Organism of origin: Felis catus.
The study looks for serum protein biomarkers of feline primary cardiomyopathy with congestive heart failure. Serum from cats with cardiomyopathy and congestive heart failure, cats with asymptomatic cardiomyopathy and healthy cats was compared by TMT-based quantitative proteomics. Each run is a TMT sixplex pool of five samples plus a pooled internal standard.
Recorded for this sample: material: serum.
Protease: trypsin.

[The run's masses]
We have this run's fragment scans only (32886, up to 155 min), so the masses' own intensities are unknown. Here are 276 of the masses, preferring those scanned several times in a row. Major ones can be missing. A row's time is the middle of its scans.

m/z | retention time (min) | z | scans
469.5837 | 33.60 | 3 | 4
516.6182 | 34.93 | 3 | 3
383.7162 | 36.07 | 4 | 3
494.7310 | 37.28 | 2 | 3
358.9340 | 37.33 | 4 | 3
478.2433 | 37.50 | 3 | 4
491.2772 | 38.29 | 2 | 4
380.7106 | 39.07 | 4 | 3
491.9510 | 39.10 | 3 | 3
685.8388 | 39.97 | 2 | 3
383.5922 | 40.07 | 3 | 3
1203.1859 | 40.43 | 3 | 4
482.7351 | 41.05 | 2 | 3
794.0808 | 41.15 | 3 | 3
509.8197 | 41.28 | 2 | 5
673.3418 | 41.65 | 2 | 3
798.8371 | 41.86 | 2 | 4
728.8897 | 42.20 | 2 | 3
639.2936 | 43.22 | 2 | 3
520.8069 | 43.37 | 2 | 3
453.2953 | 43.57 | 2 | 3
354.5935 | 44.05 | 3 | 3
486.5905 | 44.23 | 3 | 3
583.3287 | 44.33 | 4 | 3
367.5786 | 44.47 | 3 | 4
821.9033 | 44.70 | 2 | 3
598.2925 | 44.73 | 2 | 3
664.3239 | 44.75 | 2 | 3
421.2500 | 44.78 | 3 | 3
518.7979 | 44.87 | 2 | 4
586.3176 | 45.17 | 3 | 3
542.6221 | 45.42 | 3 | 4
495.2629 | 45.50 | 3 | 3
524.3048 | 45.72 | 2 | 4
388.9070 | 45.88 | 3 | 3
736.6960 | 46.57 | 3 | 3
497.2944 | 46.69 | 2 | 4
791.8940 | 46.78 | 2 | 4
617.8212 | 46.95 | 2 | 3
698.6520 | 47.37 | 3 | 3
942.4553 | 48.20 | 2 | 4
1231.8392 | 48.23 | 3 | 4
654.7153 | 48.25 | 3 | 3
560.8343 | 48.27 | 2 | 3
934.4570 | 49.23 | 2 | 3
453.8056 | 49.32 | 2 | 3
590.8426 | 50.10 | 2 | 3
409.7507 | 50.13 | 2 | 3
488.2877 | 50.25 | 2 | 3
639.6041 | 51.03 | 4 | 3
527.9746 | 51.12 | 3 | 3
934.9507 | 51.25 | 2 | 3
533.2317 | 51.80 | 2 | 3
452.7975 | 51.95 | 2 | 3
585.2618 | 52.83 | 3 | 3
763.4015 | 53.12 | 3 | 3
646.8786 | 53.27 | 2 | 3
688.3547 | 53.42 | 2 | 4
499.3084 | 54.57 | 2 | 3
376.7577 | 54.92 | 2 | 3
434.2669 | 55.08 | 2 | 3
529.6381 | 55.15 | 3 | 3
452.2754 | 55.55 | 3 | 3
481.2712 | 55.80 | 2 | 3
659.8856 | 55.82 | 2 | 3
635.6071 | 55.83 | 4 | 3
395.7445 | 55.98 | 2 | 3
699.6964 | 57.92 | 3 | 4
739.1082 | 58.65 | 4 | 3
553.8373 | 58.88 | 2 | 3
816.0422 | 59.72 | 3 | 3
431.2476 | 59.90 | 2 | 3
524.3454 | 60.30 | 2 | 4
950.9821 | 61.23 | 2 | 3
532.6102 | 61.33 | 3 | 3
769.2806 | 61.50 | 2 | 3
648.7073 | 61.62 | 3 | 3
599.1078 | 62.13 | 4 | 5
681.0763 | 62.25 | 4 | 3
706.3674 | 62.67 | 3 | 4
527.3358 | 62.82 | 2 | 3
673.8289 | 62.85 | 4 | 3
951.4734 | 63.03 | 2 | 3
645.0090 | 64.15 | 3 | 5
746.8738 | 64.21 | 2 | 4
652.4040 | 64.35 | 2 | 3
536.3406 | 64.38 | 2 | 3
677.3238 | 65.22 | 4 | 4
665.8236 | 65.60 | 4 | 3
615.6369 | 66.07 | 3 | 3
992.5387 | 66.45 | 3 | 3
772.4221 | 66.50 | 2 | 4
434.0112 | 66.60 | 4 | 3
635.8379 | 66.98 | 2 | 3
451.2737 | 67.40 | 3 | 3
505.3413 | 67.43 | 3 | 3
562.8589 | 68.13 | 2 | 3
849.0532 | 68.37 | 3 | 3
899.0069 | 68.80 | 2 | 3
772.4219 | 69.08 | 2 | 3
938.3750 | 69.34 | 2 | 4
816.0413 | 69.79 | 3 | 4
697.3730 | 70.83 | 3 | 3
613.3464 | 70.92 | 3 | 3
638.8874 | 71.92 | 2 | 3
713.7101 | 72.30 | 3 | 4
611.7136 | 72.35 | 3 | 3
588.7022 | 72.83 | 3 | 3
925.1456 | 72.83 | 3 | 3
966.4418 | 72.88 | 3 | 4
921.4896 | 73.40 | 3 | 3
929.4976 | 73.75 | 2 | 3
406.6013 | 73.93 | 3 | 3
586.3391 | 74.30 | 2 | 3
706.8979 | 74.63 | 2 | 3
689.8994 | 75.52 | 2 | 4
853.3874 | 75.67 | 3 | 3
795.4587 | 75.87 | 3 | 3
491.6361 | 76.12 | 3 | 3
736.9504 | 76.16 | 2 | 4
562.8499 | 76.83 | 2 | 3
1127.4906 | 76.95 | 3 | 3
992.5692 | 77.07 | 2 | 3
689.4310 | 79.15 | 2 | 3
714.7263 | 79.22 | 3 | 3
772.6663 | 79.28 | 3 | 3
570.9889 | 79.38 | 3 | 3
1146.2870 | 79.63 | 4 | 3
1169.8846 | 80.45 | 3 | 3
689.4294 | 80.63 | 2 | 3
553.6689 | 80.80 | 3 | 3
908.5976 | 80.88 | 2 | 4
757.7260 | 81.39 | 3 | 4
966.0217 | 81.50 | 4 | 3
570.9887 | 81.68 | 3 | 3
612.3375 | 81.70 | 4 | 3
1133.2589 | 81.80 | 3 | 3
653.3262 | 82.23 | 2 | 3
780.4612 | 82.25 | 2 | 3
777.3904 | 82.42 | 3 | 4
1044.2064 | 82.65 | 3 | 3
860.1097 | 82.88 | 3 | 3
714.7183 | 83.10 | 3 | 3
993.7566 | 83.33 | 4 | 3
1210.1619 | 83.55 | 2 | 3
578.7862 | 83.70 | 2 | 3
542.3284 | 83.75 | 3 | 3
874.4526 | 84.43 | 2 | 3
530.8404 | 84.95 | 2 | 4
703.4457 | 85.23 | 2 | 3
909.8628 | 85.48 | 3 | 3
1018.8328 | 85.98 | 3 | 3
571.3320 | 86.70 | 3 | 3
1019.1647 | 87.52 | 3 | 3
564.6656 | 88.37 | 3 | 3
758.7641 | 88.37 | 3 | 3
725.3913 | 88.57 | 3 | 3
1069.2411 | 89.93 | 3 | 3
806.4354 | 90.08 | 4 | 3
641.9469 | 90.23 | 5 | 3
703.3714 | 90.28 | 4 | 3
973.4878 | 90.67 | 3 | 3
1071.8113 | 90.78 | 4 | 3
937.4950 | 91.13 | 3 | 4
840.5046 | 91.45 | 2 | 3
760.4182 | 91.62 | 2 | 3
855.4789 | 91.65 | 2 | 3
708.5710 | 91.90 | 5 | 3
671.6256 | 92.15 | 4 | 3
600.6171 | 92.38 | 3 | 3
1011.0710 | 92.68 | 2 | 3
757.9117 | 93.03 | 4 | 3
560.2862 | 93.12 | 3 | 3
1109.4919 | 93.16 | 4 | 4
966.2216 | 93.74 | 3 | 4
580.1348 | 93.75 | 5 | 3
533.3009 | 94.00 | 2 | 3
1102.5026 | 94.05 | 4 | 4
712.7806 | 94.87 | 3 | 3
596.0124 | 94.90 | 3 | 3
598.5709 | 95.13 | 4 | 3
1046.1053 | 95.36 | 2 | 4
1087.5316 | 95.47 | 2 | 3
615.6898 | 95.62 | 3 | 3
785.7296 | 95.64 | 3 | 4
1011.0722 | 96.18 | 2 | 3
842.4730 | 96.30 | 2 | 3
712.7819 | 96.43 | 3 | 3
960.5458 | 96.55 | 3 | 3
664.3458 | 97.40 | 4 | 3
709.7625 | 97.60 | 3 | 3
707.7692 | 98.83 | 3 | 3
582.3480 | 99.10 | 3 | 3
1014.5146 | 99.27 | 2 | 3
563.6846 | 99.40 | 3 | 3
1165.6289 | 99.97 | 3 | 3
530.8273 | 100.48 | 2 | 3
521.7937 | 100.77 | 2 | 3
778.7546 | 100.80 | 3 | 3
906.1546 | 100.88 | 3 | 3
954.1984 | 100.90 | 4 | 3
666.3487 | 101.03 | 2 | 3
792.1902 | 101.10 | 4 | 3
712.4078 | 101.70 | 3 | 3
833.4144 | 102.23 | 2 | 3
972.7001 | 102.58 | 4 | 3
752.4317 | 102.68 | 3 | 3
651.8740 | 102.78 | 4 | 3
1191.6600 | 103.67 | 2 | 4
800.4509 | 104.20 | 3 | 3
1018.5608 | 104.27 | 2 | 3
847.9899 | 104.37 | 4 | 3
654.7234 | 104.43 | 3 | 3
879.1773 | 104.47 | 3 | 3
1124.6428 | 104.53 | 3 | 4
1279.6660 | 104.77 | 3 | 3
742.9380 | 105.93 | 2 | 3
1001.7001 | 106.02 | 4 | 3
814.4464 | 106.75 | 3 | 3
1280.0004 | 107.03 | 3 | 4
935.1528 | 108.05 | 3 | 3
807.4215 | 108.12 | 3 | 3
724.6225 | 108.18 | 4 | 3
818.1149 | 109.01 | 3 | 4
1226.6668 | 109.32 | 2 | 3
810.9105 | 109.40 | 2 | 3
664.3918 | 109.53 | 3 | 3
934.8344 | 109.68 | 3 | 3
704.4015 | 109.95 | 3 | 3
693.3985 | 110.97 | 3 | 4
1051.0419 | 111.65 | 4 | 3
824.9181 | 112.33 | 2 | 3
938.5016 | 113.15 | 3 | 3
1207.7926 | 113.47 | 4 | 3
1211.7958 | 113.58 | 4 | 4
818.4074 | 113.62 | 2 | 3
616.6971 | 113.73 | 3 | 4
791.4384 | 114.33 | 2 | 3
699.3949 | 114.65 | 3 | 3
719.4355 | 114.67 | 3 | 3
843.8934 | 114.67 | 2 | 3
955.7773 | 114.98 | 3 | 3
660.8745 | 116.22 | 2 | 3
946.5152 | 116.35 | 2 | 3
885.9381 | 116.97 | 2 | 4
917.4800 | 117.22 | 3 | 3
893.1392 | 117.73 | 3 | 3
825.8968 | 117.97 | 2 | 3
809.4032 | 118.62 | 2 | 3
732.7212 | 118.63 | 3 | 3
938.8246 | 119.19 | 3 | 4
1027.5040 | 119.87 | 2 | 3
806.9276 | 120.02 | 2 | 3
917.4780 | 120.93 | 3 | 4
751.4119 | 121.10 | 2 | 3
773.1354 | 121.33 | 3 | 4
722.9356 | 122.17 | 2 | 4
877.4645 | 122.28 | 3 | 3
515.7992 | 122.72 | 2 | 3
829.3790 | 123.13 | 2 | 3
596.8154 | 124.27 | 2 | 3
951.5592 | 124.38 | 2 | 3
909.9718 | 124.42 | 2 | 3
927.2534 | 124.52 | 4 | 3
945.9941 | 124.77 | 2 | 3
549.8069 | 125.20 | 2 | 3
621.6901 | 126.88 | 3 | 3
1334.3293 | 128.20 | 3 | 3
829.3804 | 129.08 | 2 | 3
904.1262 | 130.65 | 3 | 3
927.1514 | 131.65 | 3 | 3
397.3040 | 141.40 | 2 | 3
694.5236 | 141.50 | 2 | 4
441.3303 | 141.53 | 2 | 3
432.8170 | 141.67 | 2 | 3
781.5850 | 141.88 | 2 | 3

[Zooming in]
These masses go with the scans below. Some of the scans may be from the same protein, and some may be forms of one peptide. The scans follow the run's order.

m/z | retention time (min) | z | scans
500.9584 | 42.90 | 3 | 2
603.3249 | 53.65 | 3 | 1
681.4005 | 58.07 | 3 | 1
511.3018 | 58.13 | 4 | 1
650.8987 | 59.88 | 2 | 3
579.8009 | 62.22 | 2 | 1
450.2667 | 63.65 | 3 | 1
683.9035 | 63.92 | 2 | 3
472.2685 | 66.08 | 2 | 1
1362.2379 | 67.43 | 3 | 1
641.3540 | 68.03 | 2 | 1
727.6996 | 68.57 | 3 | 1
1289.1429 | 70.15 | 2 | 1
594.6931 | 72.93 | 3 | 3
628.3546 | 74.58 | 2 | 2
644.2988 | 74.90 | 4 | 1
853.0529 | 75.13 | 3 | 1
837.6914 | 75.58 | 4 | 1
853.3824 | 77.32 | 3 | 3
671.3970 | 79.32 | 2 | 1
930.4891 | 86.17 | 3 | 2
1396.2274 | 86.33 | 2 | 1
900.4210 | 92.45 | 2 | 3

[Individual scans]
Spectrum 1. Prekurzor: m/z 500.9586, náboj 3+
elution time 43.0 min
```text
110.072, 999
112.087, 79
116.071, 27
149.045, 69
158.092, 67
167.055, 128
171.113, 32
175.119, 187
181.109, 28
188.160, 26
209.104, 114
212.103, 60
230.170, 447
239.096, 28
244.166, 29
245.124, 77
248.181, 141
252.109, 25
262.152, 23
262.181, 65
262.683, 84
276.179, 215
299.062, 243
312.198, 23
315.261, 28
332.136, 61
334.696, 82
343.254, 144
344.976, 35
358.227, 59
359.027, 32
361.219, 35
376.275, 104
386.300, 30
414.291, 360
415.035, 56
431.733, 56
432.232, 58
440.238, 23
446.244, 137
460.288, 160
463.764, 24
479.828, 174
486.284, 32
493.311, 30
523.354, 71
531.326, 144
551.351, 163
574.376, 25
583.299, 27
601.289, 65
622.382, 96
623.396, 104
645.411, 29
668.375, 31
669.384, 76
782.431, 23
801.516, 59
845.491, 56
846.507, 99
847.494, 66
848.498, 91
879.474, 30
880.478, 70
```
Likeliest peptide: (tmt)-LAHAPNHAVVSR [confident]
Protein: Serotransferrin (TF, A0ABI7XZV6)
Fragment ions: 110.072: Imm-H | 112.087: Imm-R-NH3 | 158.092: y1-NH3 | 171.113: int(AV) | 175.119: y1 | 181.109: int(AH-CO) | 209.104: int(AH) | 212.103: int(PN) | 230.170: intact tag | 245.124: y2-NH3 | 252.109: int(NH) | 262.152: y2 | 276.179: b3(2+) | 315.261: a1 | 334.696: y6(2+) | 343.254: b1 | 361.219: y3 | 386.300: a2 | 414.291: b2 | 431.733: y8-NH3(2+) | 432.232: y8-NH3(2+) iso1 | 440.238: y8(2+) | 460.288: y4 | 523.354: a3 | 531.326: y5 | 551.351: b3 | 622.382: b4 | 782.431: y7 | 879.474: y8

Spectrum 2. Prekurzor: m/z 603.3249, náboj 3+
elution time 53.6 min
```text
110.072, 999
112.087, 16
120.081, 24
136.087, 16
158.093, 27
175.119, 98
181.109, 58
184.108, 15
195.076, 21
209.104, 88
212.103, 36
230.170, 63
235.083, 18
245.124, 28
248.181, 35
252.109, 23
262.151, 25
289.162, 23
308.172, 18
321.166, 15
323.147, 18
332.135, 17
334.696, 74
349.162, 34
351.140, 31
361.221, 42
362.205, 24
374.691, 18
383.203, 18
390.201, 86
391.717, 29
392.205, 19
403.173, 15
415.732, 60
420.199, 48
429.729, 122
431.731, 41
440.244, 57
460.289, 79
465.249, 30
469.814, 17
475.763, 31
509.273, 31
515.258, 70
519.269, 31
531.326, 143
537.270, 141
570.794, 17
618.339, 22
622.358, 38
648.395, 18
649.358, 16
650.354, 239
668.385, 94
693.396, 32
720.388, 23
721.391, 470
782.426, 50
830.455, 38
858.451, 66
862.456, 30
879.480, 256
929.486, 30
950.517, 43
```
Compared with scan 1, this peptide measures about 307.10 Da heavier. Shared peaks include scan 1's y2, y3, y4, y5, y6(2+), y7, y8 and y8(2+). Shifted by that mass, divided by the ion's charge: that scan's b1 to 650.354 (b3 here), b2 to 721.391 (b4 here), b3 to 858.451 (b5 here), b3(2+) to 429.729 (b5(2+) here), b4 to 929.486 (b6 here).
Likeliest peptide: (tmt)-C(cam)FLAHAPNHAVVSR [confident]
Protein: Serotransferrin (TF, A0ABI7XZV6)
Fragment ions: 110.072: Imm-H | 112.087: Imm-R-NH3 | 120.081: Imm-F | 158.093: y1-NH3 | 175.119: y1 | 181.109: int(AH-CO) | 184.108: int(PN-CO) | 209.104: int(AH) | 212.103: int(PN) | 230.170: intact tag | 245.124: y2-NH3 | 252.109: int(NH) | 262.151: y2 | 308.172: int(HAV) | 323.147: int(NHA) | 334.696: y6(2+) | 349.162: int(PNH) | 361.221: y3 | 362.205: a1 | 383.203: y7-NH3(2+) | 390.201: b1 | 391.717: y7(2+) | 420.199: int(HAPN) | 429.729: b5(2+) | 431.731: y8-NH3(2+) | 440.244: y8(2+) | 460.289: y4 | 465.249: b6(2+) | 475.763: y9(2+) | 509.273: a2 | 519.269: int(PNHAV) | 531.326: y5 | 537.270: b2 | 570.794: b8(2+) | 618.339: int(PNHAVV) | 622.358: a3 | 650.354: b3 | 668.385: y6 | 693.396: a4 | 721.391: b4 | 782.426: y7 | 830.455: a5 | 858.451: b5 | 862.456: y8-NH3 | 879.480: y8 | 929.486: b6 | 950.517: y9

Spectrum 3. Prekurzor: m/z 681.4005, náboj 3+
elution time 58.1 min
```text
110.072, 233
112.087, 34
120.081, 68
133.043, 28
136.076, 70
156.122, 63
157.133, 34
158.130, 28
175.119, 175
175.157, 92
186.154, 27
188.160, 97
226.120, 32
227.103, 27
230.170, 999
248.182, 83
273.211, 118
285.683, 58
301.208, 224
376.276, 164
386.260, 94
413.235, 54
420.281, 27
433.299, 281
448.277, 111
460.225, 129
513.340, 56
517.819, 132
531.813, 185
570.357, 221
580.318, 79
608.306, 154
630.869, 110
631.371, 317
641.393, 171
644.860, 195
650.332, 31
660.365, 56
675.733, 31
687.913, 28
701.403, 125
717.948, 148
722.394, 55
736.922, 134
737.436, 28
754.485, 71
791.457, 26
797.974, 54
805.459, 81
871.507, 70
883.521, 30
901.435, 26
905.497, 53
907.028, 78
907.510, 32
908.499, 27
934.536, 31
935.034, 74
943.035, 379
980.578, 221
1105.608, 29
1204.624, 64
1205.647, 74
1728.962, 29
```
Likeliest peptide: (tmt)-AFC(cam)PK(tmt)PEIAHGK(tmt) [confident]
Protein: Sushi domain-containing protein (A0ABI7W889)
Fragment ions: 110.072: Imm-H | 120.081: Imm-F | 133.043: Imm-C(cam) | 227.103: int(PE) | 230.170: intact tag | 273.211: a1 | 285.683: y3(2+) | 301.208: b1 | 376.276: y1 | 420.281: a2 | 433.299: y2 | 448.277: b2 | 531.813: b5(2+) | 570.357: y3 | 580.318: a3 | 608.306: b3 | 641.393: y4 | 644.860: b7(2+) | 701.403: b8(2+) | 717.948: y9(2+) | 736.922: b9(2+) | 754.485: y5 | 805.459: b10(2+) | 883.521: y6 | 980.578: y7

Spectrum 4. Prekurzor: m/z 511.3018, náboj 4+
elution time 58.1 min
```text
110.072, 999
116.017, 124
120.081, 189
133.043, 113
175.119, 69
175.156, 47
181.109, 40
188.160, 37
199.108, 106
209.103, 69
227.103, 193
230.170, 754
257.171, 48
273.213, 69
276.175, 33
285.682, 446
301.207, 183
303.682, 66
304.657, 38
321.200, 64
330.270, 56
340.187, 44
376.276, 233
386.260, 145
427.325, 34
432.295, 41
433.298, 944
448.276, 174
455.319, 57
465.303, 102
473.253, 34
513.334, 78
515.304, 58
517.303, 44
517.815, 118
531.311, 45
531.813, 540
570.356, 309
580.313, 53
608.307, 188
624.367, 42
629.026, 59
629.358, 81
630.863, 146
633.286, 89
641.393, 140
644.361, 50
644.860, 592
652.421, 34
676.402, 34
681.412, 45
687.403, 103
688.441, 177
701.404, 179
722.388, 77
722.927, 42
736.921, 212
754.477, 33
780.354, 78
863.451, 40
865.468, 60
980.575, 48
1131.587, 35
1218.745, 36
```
Same neutral mass as scan 3, at another charge and at about the same time. Shared peaks include that scan's b9(2+), y1, y2, y3, y3(2+), y4, y5 and y7.
Likeliest peptide: (tmt)-AFC(cam)PK(tmt)PEIAHGK(tmt) [confident]
Protein: Sushi domain-containing protein (A0ABI7W889)
Fragment ions: 110.072: Imm-H | 120.081: Imm-F | 133.043: Imm-C(cam) | 181.109: int(AH-CO) | 199.108: int(PE-CO) | 209.103: int(AH) | 227.103: int(PE) | 230.170: intact tag | 273.213: a1 | 285.682: y3(2+) | 301.207: b1 | 321.200: y4(2+) | 340.187: int(PEI) | 376.276: y1 | 427.325: int(PK(tmt)-CO) | 433.298: y2 | 448.276: b2 | 455.319: int(PK(tmt)) | 531.813: b5(2+) | 570.356: y3 | 580.313: a3 | 608.307: b3 | 624.367: y4-NH3 | 641.393: y4 | 644.860: b7(2+) | 681.412: int(PK(tmt)PE) | 701.404: b8(2+) | 736.921: b9(2+) | 754.477: y5 | 980.575: y7

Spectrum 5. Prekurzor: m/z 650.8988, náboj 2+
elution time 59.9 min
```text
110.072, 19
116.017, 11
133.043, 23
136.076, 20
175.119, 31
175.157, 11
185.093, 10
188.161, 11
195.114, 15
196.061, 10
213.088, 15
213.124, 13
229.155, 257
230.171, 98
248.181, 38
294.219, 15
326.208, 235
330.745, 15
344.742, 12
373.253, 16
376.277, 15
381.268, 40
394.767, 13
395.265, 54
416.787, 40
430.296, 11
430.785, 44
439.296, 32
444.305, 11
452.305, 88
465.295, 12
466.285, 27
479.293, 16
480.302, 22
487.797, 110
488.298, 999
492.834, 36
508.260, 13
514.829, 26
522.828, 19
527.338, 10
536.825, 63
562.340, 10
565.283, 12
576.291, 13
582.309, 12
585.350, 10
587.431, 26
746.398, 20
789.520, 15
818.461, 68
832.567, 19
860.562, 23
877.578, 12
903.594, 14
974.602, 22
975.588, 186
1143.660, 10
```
Likeliest peptide: (tmt)-K(tmt)TTADPPL [confident]
Protein: Sushi domain-containing protein (A0ABI7W889)
Fragment ions: 185.093: int(DP-CO) | 195.114: int(PP) | 213.088: int(DP) | 229.155: y2 | 230.171: intact tag | 326.208: y3 | 430.785: b4(2+) | 479.293: b5-H2O(2+) | 488.298: b5(2+) | 536.825: b6(2+) | 585.350: b7(2+) | 587.431: b1 | 789.520: b3 | 832.567: a4 | 860.562: b4 | 975.588: b5

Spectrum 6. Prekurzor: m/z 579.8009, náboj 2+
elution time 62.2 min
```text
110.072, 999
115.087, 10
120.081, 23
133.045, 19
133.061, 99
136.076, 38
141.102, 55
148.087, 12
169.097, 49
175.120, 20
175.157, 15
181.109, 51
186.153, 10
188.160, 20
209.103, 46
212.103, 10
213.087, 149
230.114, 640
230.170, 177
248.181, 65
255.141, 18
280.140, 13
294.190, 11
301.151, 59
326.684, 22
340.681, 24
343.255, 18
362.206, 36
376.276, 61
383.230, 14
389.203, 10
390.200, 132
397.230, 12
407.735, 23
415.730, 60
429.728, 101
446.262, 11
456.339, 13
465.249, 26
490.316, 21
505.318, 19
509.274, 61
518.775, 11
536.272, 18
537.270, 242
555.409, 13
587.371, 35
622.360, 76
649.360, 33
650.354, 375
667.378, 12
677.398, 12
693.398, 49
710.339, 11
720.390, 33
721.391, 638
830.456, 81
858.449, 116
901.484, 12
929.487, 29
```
Against scan 2, this peptide measures about 649.37 Da lighter. Shared peaks include that scan's b1, b2, b3, b4, b5, b5(2+), b6 and b6(2+). Moved by the same mass: scan 2's y7 to 133.061 (y1 here), y8 to 230.114 (y2 here), y9 to 301.151 (y3 here).
Likeliest peptide: (tmt)-C(cam)FLAHAPN [confident]
Protein: Serotransferrin (TF, A0ABI7XZV6)
Fragment ions: 110.072: Imm-H | 120.081: Imm-F | 133.045: Imm-C(cam) | 133.061: y1 | 141.102: int(AP-CO) | 169.097: int(AP) | 181.109: int(AH-CO) | 209.103: int(AH) | 212.103: y2-H2O | 213.087: y2-NH3 | 230.114: y2 | 230.170: intact tag | 280.140: int(AHA) | 301.151: y3 | 362.206: a1 | 390.200: b1 | 429.728: b5(2+) | 465.249: b6(2+) | 509.274: a2 | 537.270: b2 | 622.360: a3 | 650.354: b3 | 693.398: a4 | 721.391: b4 | 830.456: a5 | 858.449: b5 | 929.487: b6

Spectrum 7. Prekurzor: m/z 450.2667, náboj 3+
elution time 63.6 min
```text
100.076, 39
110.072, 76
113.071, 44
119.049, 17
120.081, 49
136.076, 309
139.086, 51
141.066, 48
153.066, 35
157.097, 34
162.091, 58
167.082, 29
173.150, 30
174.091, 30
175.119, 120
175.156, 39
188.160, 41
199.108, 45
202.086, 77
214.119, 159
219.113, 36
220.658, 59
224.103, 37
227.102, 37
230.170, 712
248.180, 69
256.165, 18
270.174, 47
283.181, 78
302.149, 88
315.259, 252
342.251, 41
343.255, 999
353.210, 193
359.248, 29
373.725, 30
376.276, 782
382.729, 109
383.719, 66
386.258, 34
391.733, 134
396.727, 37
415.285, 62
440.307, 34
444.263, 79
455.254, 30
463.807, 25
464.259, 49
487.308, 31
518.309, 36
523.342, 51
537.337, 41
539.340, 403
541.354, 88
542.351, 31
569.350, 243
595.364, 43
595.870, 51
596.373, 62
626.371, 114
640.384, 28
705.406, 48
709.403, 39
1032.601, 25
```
Likeliest peptide: (tmt)-LPEGT(-h2o)TYK(tmt) [leaning] / (tmt)-LPEGTT(-h2o)YK(tmt) [doubtful]
Protein: Serotransferrin (TF, A0ABI7XZV6)
Fragment ions, taking the likeliest candidate: 113.071: int(GT(-h2o)-CO) | 136.076: Imm-Y | 141.066: int(GT(-h2o)) | 199.108: int(PE-CO) | 227.102: int(PE) | 230.170: intact tag | 270.174: y2(2+) | 315.259: a1 | 343.255: b1 | 353.210: y4-H2O(2+) | 359.248: y1-NH3 | 376.276: y1 | 440.307: b2 | 444.263: p-H2O(3+) | 539.340: y2 | 541.354: a3 | 569.350: b3 | 626.371: b4 | 640.384: y3 | 709.403: b5

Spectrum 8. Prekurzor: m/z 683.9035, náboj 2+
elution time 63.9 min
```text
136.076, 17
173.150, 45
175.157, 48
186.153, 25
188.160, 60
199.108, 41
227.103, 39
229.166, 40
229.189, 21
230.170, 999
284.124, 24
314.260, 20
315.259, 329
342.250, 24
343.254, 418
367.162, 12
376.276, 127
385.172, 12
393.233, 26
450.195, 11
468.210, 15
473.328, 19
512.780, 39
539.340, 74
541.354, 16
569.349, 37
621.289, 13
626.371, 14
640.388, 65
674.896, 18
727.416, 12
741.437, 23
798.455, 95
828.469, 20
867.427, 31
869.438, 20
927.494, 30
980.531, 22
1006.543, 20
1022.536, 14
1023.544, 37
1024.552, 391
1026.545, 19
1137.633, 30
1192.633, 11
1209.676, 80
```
Likeliest peptide: (tmt)-LPEGTTYK(tmt) [confident]
Protein: Serotransferrin (TF, A0ABI7XZV6)
Fragment ions: 136.076: Imm-Y | 199.108: int(PE-CO) | 227.103: int(PE) | 230.170: intact tag | 284.124: int(PEG) | 315.259: a1 | 343.254: b1 | 376.276: y1 | 385.172: int(PEGT) | 512.780: y7(2+) | 539.340: y2 | 541.354: a3 | 569.349: b3 | 626.371: b4 | 640.388: y3 | 674.896: p-H2O(2+) | 727.416: b5 | 741.437: y4 | 798.455: y5 | 828.469: b6 | 927.494: y6 | 1006.543: y7-H2O | 1024.552: y7

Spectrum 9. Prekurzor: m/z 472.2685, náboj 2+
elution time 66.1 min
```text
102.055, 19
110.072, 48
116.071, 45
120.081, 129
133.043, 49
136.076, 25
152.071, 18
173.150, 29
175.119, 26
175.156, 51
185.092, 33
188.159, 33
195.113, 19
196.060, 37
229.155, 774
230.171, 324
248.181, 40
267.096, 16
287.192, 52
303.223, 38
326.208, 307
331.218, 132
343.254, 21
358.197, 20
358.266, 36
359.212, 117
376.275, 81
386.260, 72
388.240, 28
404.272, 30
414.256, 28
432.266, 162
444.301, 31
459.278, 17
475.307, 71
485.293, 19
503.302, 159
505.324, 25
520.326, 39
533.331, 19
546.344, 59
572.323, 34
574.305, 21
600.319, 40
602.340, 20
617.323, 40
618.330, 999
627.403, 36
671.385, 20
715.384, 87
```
Against scan 5, this peptide measures about 357.26 Da lighter. The peaks in common include that scan's y2 and y3. Moved by the same mass: scan 5's b3 to 432.266 (b2 here), b4 to 503.302 (b3 here), b5 to 618.330 (b4 here).
Likeliest peptide: (tmt)-TTADPPL [fairly confident]
Protein: Sushi domain-containing protein (A0ABI7W889)
Fragment ions: 195.113: int(PP) | 229.155: y2 | 230.171: intact tag | 303.223: a1 | 326.208: y3 | 331.218: b1 | 404.272: a2 | 414.256: b2-H2O | 432.266: b2 | 475.307: a3 | 485.293: b3-H2O | 503.302: b3 | 600.319: b4-H2O | 618.330: b4 | 715.384: b5

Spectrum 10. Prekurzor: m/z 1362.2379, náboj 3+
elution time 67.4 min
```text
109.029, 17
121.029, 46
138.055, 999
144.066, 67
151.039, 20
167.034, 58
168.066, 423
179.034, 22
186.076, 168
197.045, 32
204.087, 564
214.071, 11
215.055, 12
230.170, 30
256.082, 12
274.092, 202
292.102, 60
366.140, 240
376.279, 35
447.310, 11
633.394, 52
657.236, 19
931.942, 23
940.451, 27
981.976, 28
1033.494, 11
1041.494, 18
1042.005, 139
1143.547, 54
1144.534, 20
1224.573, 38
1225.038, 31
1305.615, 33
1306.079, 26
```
Likeliest peptide: (tmt)-ENTGGN(HexNAc4Hex5NeuAc2)NSEDWAK(tmt) [fairly confident]
Protein: Serotransferrin (TF, A0ABI7XZV6)
Fragment ions: 138.055: oxonium HexNAc fragment | 144.066: oxonium HexNAc fragment | 168.066: oxonium HexNAc-2H2O | 186.076: oxonium HexNAc-H2O | 204.087: oxonium HexNAc | 230.170: intact tag | 274.092: oxonium NeuAc-H2O | 292.102: oxonium NeuAc | 366.140: oxonium HexHexNAc | 376.279: y1 | 447.310: y2 | 633.394: y3 | 657.236: oxonium HexHexNAcNeuAc | 940.451: Y0(2+) | 1042.005: Y1(2+) | 1143.547: Y2(2+) | 1224.573: Y3(2+) | 1305.615: Y4(2+)

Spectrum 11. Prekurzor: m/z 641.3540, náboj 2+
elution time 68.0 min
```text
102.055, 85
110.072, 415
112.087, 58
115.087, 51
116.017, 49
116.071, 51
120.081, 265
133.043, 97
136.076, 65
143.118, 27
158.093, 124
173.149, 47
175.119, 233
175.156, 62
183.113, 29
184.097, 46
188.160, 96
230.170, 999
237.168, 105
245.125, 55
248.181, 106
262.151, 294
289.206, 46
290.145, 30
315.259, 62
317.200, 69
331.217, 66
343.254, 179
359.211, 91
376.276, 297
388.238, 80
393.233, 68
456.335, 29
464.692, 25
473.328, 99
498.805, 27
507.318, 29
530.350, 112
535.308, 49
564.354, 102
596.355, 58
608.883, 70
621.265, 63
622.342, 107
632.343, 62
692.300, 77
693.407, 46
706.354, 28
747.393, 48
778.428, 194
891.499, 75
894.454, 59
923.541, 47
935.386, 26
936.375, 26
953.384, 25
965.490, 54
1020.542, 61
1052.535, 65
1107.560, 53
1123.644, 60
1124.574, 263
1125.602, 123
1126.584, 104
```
Likeliest peptide: (tmt)-SAFSVGLESR [confident]
Protein: C1q domain-containing protein (ADIPOQ, A0ABI7ZDP2)
Fragment ions: 102.055: Imm-E | 112.087: Imm-R-NH3 | 120.081: Imm-F | 158.093: y1-NH3 | 175.119: y1 | 230.170: intact tag | 245.125: y2-NH3 | 262.151: y2 | 289.206: a1 | 317.200: b1 | 388.238: b2 | 507.318: a3 | 535.308: b3 | 622.342: b4 | 632.343: p-H2O(2+) | 747.393: y7 | 778.428: b6 | 891.499: b7 | 894.454: y8 | 965.490: y9 | 1020.542: b8

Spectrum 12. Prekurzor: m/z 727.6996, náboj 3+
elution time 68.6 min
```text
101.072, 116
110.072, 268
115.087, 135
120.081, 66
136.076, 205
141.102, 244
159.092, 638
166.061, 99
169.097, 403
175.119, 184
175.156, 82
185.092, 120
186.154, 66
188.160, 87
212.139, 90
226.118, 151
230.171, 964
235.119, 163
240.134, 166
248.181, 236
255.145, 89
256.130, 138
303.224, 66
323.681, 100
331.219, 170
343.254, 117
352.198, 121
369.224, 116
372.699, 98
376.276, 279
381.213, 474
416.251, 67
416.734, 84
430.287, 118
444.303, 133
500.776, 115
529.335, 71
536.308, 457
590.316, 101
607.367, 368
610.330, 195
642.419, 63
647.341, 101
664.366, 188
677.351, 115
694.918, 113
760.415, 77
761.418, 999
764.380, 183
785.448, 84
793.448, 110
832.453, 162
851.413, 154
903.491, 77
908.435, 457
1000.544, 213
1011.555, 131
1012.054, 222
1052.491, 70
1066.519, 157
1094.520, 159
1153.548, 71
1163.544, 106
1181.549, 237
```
Likeliest peptide: (tmt)-LSC(cam)SSSGWSPAAPQC(cam)K(tmt) [confident]
Protein: Sushi domain-containing protein (A0ABI7W889)
Fragment ions: 101.072: Imm-Q | 141.102: int(PA-CO) | 159.092: Imm-W | 169.097: int(PA) | 185.092: int(SP) | 226.118: int(PQ) | 230.171: intact tag | 240.134: int(PAA) | 256.130: int(SPA) | 343.254: b1 | 372.699: y4-NH3(2+) | 376.276: y1 | 381.213: y4(2+) | 416.734: y5(2+) | 430.287: b2 | 500.776: y7(2+) | 536.308: y2 | 590.316: b3 | 647.341: y3-NH3 | 664.366: y3 | 677.351: b4 | 761.418: y4 | 764.380: b5 | 832.453: y5 | 851.413: b6 | 903.491: y6 | 908.435: b7 | 1000.544: y7 | 1066.519: a8 | 1094.520: b8 | 1153.548: a9 | 1163.544: b9-H2O | 1181.549: b9

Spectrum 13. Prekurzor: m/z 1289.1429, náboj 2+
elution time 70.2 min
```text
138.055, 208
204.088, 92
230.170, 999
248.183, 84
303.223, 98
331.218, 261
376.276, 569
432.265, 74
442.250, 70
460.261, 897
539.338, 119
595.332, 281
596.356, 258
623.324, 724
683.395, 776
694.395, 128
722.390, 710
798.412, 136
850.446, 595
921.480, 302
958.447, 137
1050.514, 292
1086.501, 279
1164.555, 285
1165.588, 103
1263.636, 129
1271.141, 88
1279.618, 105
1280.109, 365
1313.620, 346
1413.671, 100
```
Likeliest peptide: (tmt)-TEYVQAENVNIQC(cam)DSGYK(tmt) with an M+1 precursor [confident]
Protein: Sushi domain-containing protein (A0ABI7W889)
Fragment ions: 230.170: intact tag | 303.223: a1 | 331.218: b1 | 376.276: y1 | 432.265: a2 | 442.250: b2-H2O | 460.261: b2 | 539.338: y2 | 595.332: a3 | 596.356: y3 | 623.324: b3 | 683.395: y4 | 694.395: a4 | 722.390: b4 | 798.412: y5 | 850.446: b5 | 921.480: b6 | 958.447: y6 | 1050.514: b7 | 1086.501: y7 | 1164.555: b8 | 1263.636: b9 | 1279.618: p-H2O(2+) | 1280.109: p-NH3(2+) | 1313.620: y9

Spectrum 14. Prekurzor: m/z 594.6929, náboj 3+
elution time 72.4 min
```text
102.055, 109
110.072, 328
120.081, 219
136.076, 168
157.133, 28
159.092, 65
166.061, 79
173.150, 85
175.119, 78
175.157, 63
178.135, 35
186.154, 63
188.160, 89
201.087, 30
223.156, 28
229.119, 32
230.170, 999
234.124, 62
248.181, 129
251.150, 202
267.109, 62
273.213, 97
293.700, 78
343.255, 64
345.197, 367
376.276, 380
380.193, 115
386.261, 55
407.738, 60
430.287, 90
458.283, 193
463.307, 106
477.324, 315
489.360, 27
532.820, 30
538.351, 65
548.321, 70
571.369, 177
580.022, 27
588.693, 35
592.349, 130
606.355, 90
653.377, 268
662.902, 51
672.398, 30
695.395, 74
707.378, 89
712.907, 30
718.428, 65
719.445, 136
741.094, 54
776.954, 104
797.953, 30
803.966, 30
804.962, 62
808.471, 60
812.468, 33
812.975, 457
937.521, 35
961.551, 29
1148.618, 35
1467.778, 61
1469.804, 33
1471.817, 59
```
Likeliest peptide: (tmt)-DLLFK(tmt)DDTK(tmt) [confident]
Protein: Serotransferrin (TF, A0ABI7XZV6)
Fragment ions: 120.081: Imm-F | 230.170: intact tag | 345.197: b1 | 376.276: y1 | 430.287: a2 | 458.283: b2 | 477.324: y2 | 532.820: y5(2+) | 538.351: b5(2+) | 571.369: b3 | 588.693: p-H2O(3+) | 592.349: y3 | 606.355: y6(2+) | 653.377: b7(2+) | 662.902: y7(2+) | 695.395: b8-NH3(2+) | 707.378: y4 | 718.428: b4 | 719.445: y8(2+)

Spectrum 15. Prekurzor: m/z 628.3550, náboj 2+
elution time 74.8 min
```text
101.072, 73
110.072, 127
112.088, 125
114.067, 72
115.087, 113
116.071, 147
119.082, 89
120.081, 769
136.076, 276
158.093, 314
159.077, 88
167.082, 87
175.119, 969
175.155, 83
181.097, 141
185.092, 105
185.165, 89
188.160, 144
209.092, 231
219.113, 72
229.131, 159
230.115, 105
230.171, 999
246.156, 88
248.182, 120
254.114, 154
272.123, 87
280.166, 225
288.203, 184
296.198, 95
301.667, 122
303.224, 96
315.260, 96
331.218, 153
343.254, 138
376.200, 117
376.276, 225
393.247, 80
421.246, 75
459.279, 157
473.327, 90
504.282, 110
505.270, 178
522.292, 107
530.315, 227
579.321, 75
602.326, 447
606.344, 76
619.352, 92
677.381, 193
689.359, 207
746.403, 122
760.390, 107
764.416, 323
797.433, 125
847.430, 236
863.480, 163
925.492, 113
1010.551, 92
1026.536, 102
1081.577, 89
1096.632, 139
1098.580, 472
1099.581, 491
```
Likeliest peptide: (tmt)-TQAFSVFAR [confident]
Protein: Sushi domain-containing protein (A0ABI7W889)
Fragment ions: 101.072: Imm-Q | 112.088: Imm-R-NH3 | 120.081: Imm-F | 158.093: y1-NH3 | 175.119: y1 | 229.131: y2-NH3 | 230.171: intact tag | 246.156: y2 | 303.224: a1 | 331.218: b1 | 376.200: y3-NH3 | 459.279: b2 | 530.315: b3 | 579.321: y5 | 619.352: p-H2O(2+) | 677.381: b4 | 746.403: b5-H2O | 764.416: b5 | 797.433: y7 | 863.480: b6 | 925.492: y8 | 1010.551: b7 | 1081.577: b8

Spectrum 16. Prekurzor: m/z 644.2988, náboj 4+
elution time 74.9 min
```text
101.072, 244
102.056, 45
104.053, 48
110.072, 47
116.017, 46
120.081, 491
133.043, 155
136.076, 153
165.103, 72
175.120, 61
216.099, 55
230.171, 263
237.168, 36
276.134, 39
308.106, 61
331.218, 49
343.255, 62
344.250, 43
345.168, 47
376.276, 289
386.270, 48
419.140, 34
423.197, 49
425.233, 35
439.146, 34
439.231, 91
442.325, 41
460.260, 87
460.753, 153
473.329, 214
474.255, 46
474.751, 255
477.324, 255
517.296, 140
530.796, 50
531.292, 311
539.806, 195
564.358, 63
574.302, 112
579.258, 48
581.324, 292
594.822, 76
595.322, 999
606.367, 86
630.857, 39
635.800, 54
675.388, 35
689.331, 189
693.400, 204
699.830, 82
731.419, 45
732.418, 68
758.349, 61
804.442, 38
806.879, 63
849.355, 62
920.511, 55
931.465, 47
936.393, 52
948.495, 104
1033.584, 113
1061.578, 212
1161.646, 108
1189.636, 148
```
Likeliest peptide: (tmt)-TENDC(cam)SSQFC(cam)M(ox)FQSETK(tmt) with an M+1 precursor [fairly confident]
Protein: Serotransferrin (TF, A0ABI7XZV6)
Fragment ions: 101.072: Imm-Q | 102.056: Imm-E | 104.053: Imm-M | 120.081: Imm-F | 133.043: Imm-C(cam) | 230.171: intact tag | 331.218: b1 | 376.276: y1 | 460.260: b2 | 477.324: y2 | 574.302: b3 | 606.367: y3 | 675.388: y4-H2O | 689.331: b4 | 693.400: y4 | 849.355: b5 | 936.393: b6

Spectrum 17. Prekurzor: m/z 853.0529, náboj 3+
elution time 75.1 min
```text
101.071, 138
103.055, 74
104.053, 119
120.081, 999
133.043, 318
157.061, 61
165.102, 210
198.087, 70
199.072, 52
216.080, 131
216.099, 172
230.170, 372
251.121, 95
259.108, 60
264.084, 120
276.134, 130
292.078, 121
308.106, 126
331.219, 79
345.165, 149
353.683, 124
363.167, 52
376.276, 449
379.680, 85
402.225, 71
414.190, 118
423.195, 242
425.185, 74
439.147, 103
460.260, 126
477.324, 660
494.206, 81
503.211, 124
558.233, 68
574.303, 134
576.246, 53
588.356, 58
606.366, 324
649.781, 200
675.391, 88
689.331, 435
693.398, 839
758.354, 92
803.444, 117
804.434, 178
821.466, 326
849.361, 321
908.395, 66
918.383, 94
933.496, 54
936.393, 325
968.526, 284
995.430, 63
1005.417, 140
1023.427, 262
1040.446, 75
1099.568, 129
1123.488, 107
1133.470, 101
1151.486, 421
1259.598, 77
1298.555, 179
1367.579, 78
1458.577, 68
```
Likeliest peptide: (tmt)-TENDC(cam)SSQFC(cam)MFQSETK(tmt) [confident]
Protein: Serotransferrin (TF, A0ABI7XZV6)
Fragment ions: 101.071: Imm-Q | 104.053: Imm-M | 120.081: Imm-F | 133.043: Imm-C(cam) | 198.087: int(SQ-H2O) | 216.099: int(SQ) | 230.170: intact tag | 264.084: int(C(cam)M-CO) | 276.134: int(QF) | 292.078: int(C(cam)M) | 308.106: int(FC(cam)) | 331.219: b1 | 363.167: int(SQF) | 376.276: y1 | 402.225: y5-H2O(2+) | 439.147: int(FC(cam)M) | 460.260: b2 | 477.324: y2 | 494.206: int(MFQS) | 574.303: b3 | 588.356: y3-H2O | 606.366: y3 | 675.391: y4-H2O | 689.331: b4 | 693.398: y4 | 803.444: y5-H2O | 804.434: y5-NH3 | 849.361: b5 | 908.395: a6 | 918.383: b6-H2O | 936.393: b6 | 968.526: y6 | 995.430: a7 | 1005.417: b7-H2O | 1023.427: b7 | 1040.446: y15-H2O(2+) | 1099.568: y7 | 1123.488: a8 | 1133.470: b8-H2O | 1151.486: b8 | 1259.598: y8 | 1298.555: b9 | 1458.577: b10

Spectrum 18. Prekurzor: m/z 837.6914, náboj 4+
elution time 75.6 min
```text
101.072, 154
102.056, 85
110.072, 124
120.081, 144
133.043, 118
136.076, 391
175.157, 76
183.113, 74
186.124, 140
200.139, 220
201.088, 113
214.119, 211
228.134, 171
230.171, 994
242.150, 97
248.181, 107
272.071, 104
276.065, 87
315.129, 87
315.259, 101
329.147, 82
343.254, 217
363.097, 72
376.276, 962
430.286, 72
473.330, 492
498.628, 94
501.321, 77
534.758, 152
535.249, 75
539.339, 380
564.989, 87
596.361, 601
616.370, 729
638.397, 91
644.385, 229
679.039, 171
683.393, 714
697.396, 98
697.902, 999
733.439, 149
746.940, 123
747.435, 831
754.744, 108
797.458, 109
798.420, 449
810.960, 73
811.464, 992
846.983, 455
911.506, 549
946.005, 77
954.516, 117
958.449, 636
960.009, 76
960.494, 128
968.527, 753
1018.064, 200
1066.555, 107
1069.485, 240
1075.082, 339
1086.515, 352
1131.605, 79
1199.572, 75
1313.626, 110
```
Likeliest peptide: (tmt)-LSVDK(tmt)TEYVQAENVNIQC(cam)DSGYK(tmt) [confident]
Protein: Sushi domain-containing protein (A0ABI7W889)
Fragment ions: 101.072: Imm-Q | 102.056: Imm-E | 133.043: Imm-C(cam) | 136.076: Imm-Y | 186.124: int(NV-CO) | 200.139: int(VQ-CO) | 201.088: int(AE) | 214.119: int(NV) | 228.134: int(VQ) | 230.171: intact tag | 242.150: int(IQ) | 276.065: int(C(cam)D) | 315.129: int(AEN) | 315.259: a1 | 329.147: int(QAE) | 343.254: b1 | 363.097: int(C(cam)DS) | 376.276: y1 | 430.286: b2 | 501.321: b5(2+) | 534.758: y7-H2O(2+) | 535.249: y7-NH3(2+) | 539.339: y2 | 596.361: y3 | 616.370: b7(2+) | 644.385: b4 | 683.393: y4 | 697.902: b8(2+) | 747.435: b9(2+) | 798.420: y5 | 811.464: b10(2+) | 846.983: b11(2+) | 911.506: b12(2+) | 958.449: y6 | 960.009: b13-NH3(2+) | 968.527: b13(2+) | 1018.064: b14(2+) | 1069.485: y7-NH3 | 1075.082: b15(2+) | 1086.515: y7 | 1313.626: y9

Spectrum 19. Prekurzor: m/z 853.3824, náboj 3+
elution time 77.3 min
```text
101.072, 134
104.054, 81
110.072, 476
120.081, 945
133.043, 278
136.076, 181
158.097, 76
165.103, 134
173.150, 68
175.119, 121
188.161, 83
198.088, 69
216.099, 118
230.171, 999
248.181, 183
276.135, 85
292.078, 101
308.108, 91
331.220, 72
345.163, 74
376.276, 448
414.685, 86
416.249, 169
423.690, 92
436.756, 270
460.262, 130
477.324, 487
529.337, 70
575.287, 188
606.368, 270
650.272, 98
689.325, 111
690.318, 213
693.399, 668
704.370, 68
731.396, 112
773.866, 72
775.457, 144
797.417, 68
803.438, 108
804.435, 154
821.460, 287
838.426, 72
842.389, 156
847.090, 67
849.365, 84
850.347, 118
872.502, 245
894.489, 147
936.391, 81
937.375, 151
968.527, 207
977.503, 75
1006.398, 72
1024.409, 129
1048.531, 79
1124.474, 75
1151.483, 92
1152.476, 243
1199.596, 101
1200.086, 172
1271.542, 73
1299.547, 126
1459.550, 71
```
Against scan 17, the neutral mass is about 0.99 Da heavier. Shared peaks include that scan's b1, b2, y1, y2, y3, y4 and y6. Shifted by that mass: that scan's b3 to 575.287, b4 to 690.318, b5 to 850.347, b6 to 937.375, b7 to 1024.409.
Likeliest peptide: (tmt)-TEN(deam)DC(cam)SSQFC(cam)MFQSETK(tmt) [confident]
Protein: Serotransferrin (TF, A0ABI7XZV6)
Fragment ions: 101.072: Imm-Q | 104.054: Imm-M | 120.081: Imm-F | 133.043: Imm-C(cam) | 198.088: int(SQ-H2O) | 216.099: int(SQ) | 230.171: intact tag | 276.135: int(QF) | 292.078: int(C(cam)M) | 308.108: int(FC(cam)) | 331.220: b1 | 376.276: y1 | 460.262: b2 | 477.324: y2 | 575.287: b3 | 606.368: y3 | 690.318: b4 | 693.399: y4 | 803.438: y5-H2O | 804.435: y5-NH3 | 821.460: y5 | 850.347: b5 | 937.375: b6 | 968.527: y6 | 1006.398: b7-H2O | 1024.409: b7 | 1124.474: a8 | 1152.476: b8 | 1271.542: a9 | 1299.547: b9 | 1459.550: b10

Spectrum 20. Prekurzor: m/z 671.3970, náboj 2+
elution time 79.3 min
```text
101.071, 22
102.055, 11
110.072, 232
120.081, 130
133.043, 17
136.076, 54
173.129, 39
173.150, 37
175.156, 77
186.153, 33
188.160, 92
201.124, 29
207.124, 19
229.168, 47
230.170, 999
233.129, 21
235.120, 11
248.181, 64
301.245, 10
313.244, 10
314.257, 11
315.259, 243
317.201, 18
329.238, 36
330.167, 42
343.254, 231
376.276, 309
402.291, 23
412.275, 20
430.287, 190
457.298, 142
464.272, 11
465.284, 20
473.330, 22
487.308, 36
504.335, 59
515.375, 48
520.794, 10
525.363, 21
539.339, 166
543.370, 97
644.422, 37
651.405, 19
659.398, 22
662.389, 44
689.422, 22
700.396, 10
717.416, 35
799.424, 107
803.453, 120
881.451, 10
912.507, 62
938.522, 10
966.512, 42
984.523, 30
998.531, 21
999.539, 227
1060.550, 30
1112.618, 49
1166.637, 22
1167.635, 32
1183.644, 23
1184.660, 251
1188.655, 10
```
Likeliest peptide: (tmt)-ISLEMYK(tmt) [fairly confident]
Protein: Sushi domain-containing protein (A0ABI7W889)
Fragment ions: 102.055: Imm-E | 136.076: Imm-Y | 173.129: int(SL-CO) | 201.124: int(SL) | 230.170: intact tag | 315.259: a1 | 330.167: int(SLE) | 343.254: b1 | 376.276: y1 | 402.291: a2 | 412.275: b2-H2O | 430.287: b2 | 515.375: a3 | 525.363: b3-H2O | 539.339: y2 | 543.370: b3 | 662.389: p-H2O(2+) | 799.424: y4 | 803.453: b5 | 912.507: y5 | 938.522: a6 | 966.512: b6 | 999.539: y6

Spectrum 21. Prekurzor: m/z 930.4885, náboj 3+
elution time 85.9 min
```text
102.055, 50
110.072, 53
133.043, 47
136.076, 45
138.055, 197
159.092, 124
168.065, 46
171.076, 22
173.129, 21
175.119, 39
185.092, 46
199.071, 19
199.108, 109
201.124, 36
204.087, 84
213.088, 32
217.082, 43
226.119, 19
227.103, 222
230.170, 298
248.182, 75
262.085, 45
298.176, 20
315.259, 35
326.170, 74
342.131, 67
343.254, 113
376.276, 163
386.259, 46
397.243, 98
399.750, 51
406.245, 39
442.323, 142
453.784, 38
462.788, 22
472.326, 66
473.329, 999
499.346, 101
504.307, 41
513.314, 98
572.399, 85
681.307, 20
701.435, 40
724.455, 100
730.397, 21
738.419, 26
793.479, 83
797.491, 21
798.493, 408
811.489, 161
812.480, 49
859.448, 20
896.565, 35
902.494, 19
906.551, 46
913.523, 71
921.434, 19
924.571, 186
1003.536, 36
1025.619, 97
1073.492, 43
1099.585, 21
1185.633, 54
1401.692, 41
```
Likeliest peptide: (tmt)-LVGPQSITC(cam)SESTTWDPEVPK(tmt) [confident]
Protein: Sushi domain-containing protein (A0ABI7W889)
Fragment ions: 102.055: Imm-E | 133.043: Imm-C(cam) | 159.092: Imm-W | 173.129: int(SI-CO) | 185.092: int(DP-CO) | 199.071: int(SE-H2O) | 199.108: int(PE-CO) | 201.124: int(SI) | 213.088: int(DP) | 217.082: int(SE) | 226.119: int(PQ) | 227.103: int(PE) | 230.170: intact tag | 262.085: int(TC(cam)) | 315.259: a1 | 326.170: int(PEV) | 342.131: int(DPE) | 343.254: b1 | 376.276: y1 | 399.750: y5(2+) | 442.323: b2 | 473.329: y2 | 499.346: b3 | 572.399: y3 | 701.435: y4 | 724.455: b5 | 793.479: b6-H2O | 798.493: y5 | 811.489: b6 | 906.551: b7-H2O | 913.523: y6 | 924.571: b7 | 1025.619: b8

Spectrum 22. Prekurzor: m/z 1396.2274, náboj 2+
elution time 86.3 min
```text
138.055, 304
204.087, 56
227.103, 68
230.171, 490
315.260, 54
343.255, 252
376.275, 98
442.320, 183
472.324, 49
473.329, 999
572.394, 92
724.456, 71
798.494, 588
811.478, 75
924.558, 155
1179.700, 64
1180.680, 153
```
Likeliest peptide: (tmt)-LVGPQSITC(cam)SESTTWDPEVPK(tmt) with an M+2 precursor [fairly confident]
Protein: Sushi domain-containing protein (A0ABI7W889)
Fragment ions: 227.103: int(PE) | 230.171: intact tag | 315.260: a1 | 343.255: b1 | 376.275: y1 | 442.320: b2 | 473.329: y2 | 572.394: y3 | 724.456: b5 | 798.494: y5 | 811.478: b6 | 924.558: b7

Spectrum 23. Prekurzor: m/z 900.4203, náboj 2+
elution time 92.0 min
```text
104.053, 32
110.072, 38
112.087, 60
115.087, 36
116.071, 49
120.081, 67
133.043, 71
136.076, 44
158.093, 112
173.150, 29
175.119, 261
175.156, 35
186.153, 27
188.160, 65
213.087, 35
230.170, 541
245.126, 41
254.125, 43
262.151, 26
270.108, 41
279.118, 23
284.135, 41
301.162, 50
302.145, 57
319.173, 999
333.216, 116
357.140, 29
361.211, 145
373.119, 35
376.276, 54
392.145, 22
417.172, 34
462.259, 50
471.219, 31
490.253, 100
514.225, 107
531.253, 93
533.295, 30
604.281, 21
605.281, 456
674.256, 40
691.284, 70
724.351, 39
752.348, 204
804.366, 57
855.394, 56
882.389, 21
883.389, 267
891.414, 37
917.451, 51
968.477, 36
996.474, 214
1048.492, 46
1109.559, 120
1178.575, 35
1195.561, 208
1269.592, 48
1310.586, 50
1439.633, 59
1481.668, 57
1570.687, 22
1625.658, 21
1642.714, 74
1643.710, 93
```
Likeliest peptide: (tmt)-MEDFMLLC(cam)PDGSR [confident]
Protein: Serotransferrin (TF, A0ABI7XZV6)
Fragment ions: 104.053: Imm-M | 112.087: Imm-R-NH3 | 120.081: Imm-F | 133.043: Imm-C(cam) | 158.093: y1-NH3 | 175.119: y1 | 213.087: int(PD) | 230.170: intact tag | 245.126: y2-NH3 | 262.151: y2 | 270.108: int(PDG) | 279.118: int(FM) | 301.162: y3-H2O | 302.145: y3-NH3 | 319.173: y3 | 333.216: a1 | 357.140: int(PDGS) | 361.211: b1 | 373.119: int(C(cam)PD) | 392.145: int(EDF) | 417.172: y4-NH3 | 462.259: a2 | 490.253: b2 | 514.225: y5-NH3 | 531.253: y5 | 605.281: b3 | 674.256: y6-NH3 | 691.284: y6 | 724.351: a4 | 752.348: b4 | 804.366: y7 | 855.394: a5 | 883.389: b5 | 891.414: p-H2O(2+) | 917.451: y8 | 968.477: a6 | 996.474: b6 | 1048.492: y9 | 1109.559: b7 | 1195.561: y10 | 1269.592: b8 | 1310.586: y11 | 1439.633: y12 | 1481.668: b10

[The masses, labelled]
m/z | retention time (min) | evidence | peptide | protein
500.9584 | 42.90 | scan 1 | (tmt)-LAHAPNHAVVSR | Serotransferrin (A0ABI7XZV6)
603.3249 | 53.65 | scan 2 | (tmt)-C(cam)FLAHAPNHAVVSR | Serotransferrin (A0ABI7XZV6)
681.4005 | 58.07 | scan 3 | (tmt)-AFC(cam)PK(tmt)PEIAHGK(tmt) | Sushi domain-containing protein (A0ABI7W889)
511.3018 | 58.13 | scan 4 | (tmt)-AFC(cam)PK(tmt)PEIAHGK(tmt) | Sushi domain-containing protein (A0ABI7W889)
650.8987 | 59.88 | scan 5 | (tmt)-K(tmt)TTADPPL | Sushi domain-containing protein (A0ABI7W889)
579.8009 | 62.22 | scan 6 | (tmt)-C(cam)FLAHAPN | Serotransferrin (A0ABI7XZV6)
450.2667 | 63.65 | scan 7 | (tmt)-LPEGT(-h2o)TYK(tmt) (site uncertain) | Serotransferrin (A0ABI7XZV6)
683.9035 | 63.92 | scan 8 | (tmt)-LPEGTTYK(tmt) | Serotransferrin (A0ABI7XZV6)
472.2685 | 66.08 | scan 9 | (tmt)-TTADPPL | Sushi domain-containing protein (A0ABI7W889)
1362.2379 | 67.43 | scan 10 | (tmt)-ENTGGN(HexNAc4Hex5NeuAc2)NSEDWAK(tmt) | Serotransferrin (A0ABI7XZV6)
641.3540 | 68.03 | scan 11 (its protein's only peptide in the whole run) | (tmt)-SAFSVGLESR | ADIPOQ (rests on one peptide)
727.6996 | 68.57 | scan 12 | (tmt)-LSC(cam)SSSGWSPAAPQC(cam)K(tmt) | Sushi domain-containing protein (A0ABI7W889)
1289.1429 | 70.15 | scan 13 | (tmt)-TEYVQAENVNIQC(cam)DSGYK(tmt) with an M+1 precursor | Sushi domain-containing protein (A0ABI7W889)
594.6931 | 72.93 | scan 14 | (tmt)-DLLFK(tmt)DDTK(tmt) | Serotransferrin (A0ABI7XZV6)
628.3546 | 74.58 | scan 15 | (tmt)-TQAFSVFAR | Sushi domain-containing protein (A0ABI7W889)
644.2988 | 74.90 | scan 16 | (tmt)-TENDC(cam)SSQFC(cam)M(ox)FQSETK(tmt) with an M+1 precursor | Serotransferrin (A0ABI7XZV6)
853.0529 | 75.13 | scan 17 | (tmt)-TENDC(cam)SSQFC(cam)MFQSETK(tmt) | Serotransferrin (A0ABI7XZV6)
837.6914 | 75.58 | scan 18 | (tmt)-LSVDK(tmt)TEYVQAENVNIQC(cam)DSGYK(tmt) | Sushi domain-containing protein (A0ABI7W889)
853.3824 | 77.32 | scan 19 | (tmt)-TEN(deam)DC(cam)SSQFC(cam)MFQSETK(tmt) | Serotransferrin (A0ABI7XZV6)
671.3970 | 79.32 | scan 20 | (tmt)-ISLEMYK(tmt) | Sushi domain-containing protein (A0ABI7W889)
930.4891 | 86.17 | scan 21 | (tmt)-LVGPQSITC(cam)SESTTWDPEVPK(tmt) | Sushi domain-containing protein (A0ABI7W889)
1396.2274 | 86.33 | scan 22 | (tmt)-LVGPQSITC(cam)SESTTWDPEVPK(tmt) with an M+2 precursor | Sushi domain-containing protein (A0ABI7W889)
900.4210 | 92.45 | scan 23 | (tmt)-MEDFMLLC(cam)PDGSR | Serotransferrin (A0ABI7XZV6)

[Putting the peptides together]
- Scans 1, 2, 6, 7, 8, 10, 14, 16, 17, 19 and 23: 8 peptides of Serotransferrin (TF, A0ABI7XZV6). These scans cover residues 569-581, 585-597, 606-619, 640-665 and 670-677 of its 708 residues.
- Scans 3, 4, 5, 9, 12, 13, 15, 18, 20, 21 and 22: 9 peptides of Sushi domain-containing protein (A0ABI7W889). These scans cover residues 44-52, 71-142, 172-178 and 195-202 of its 202 residues.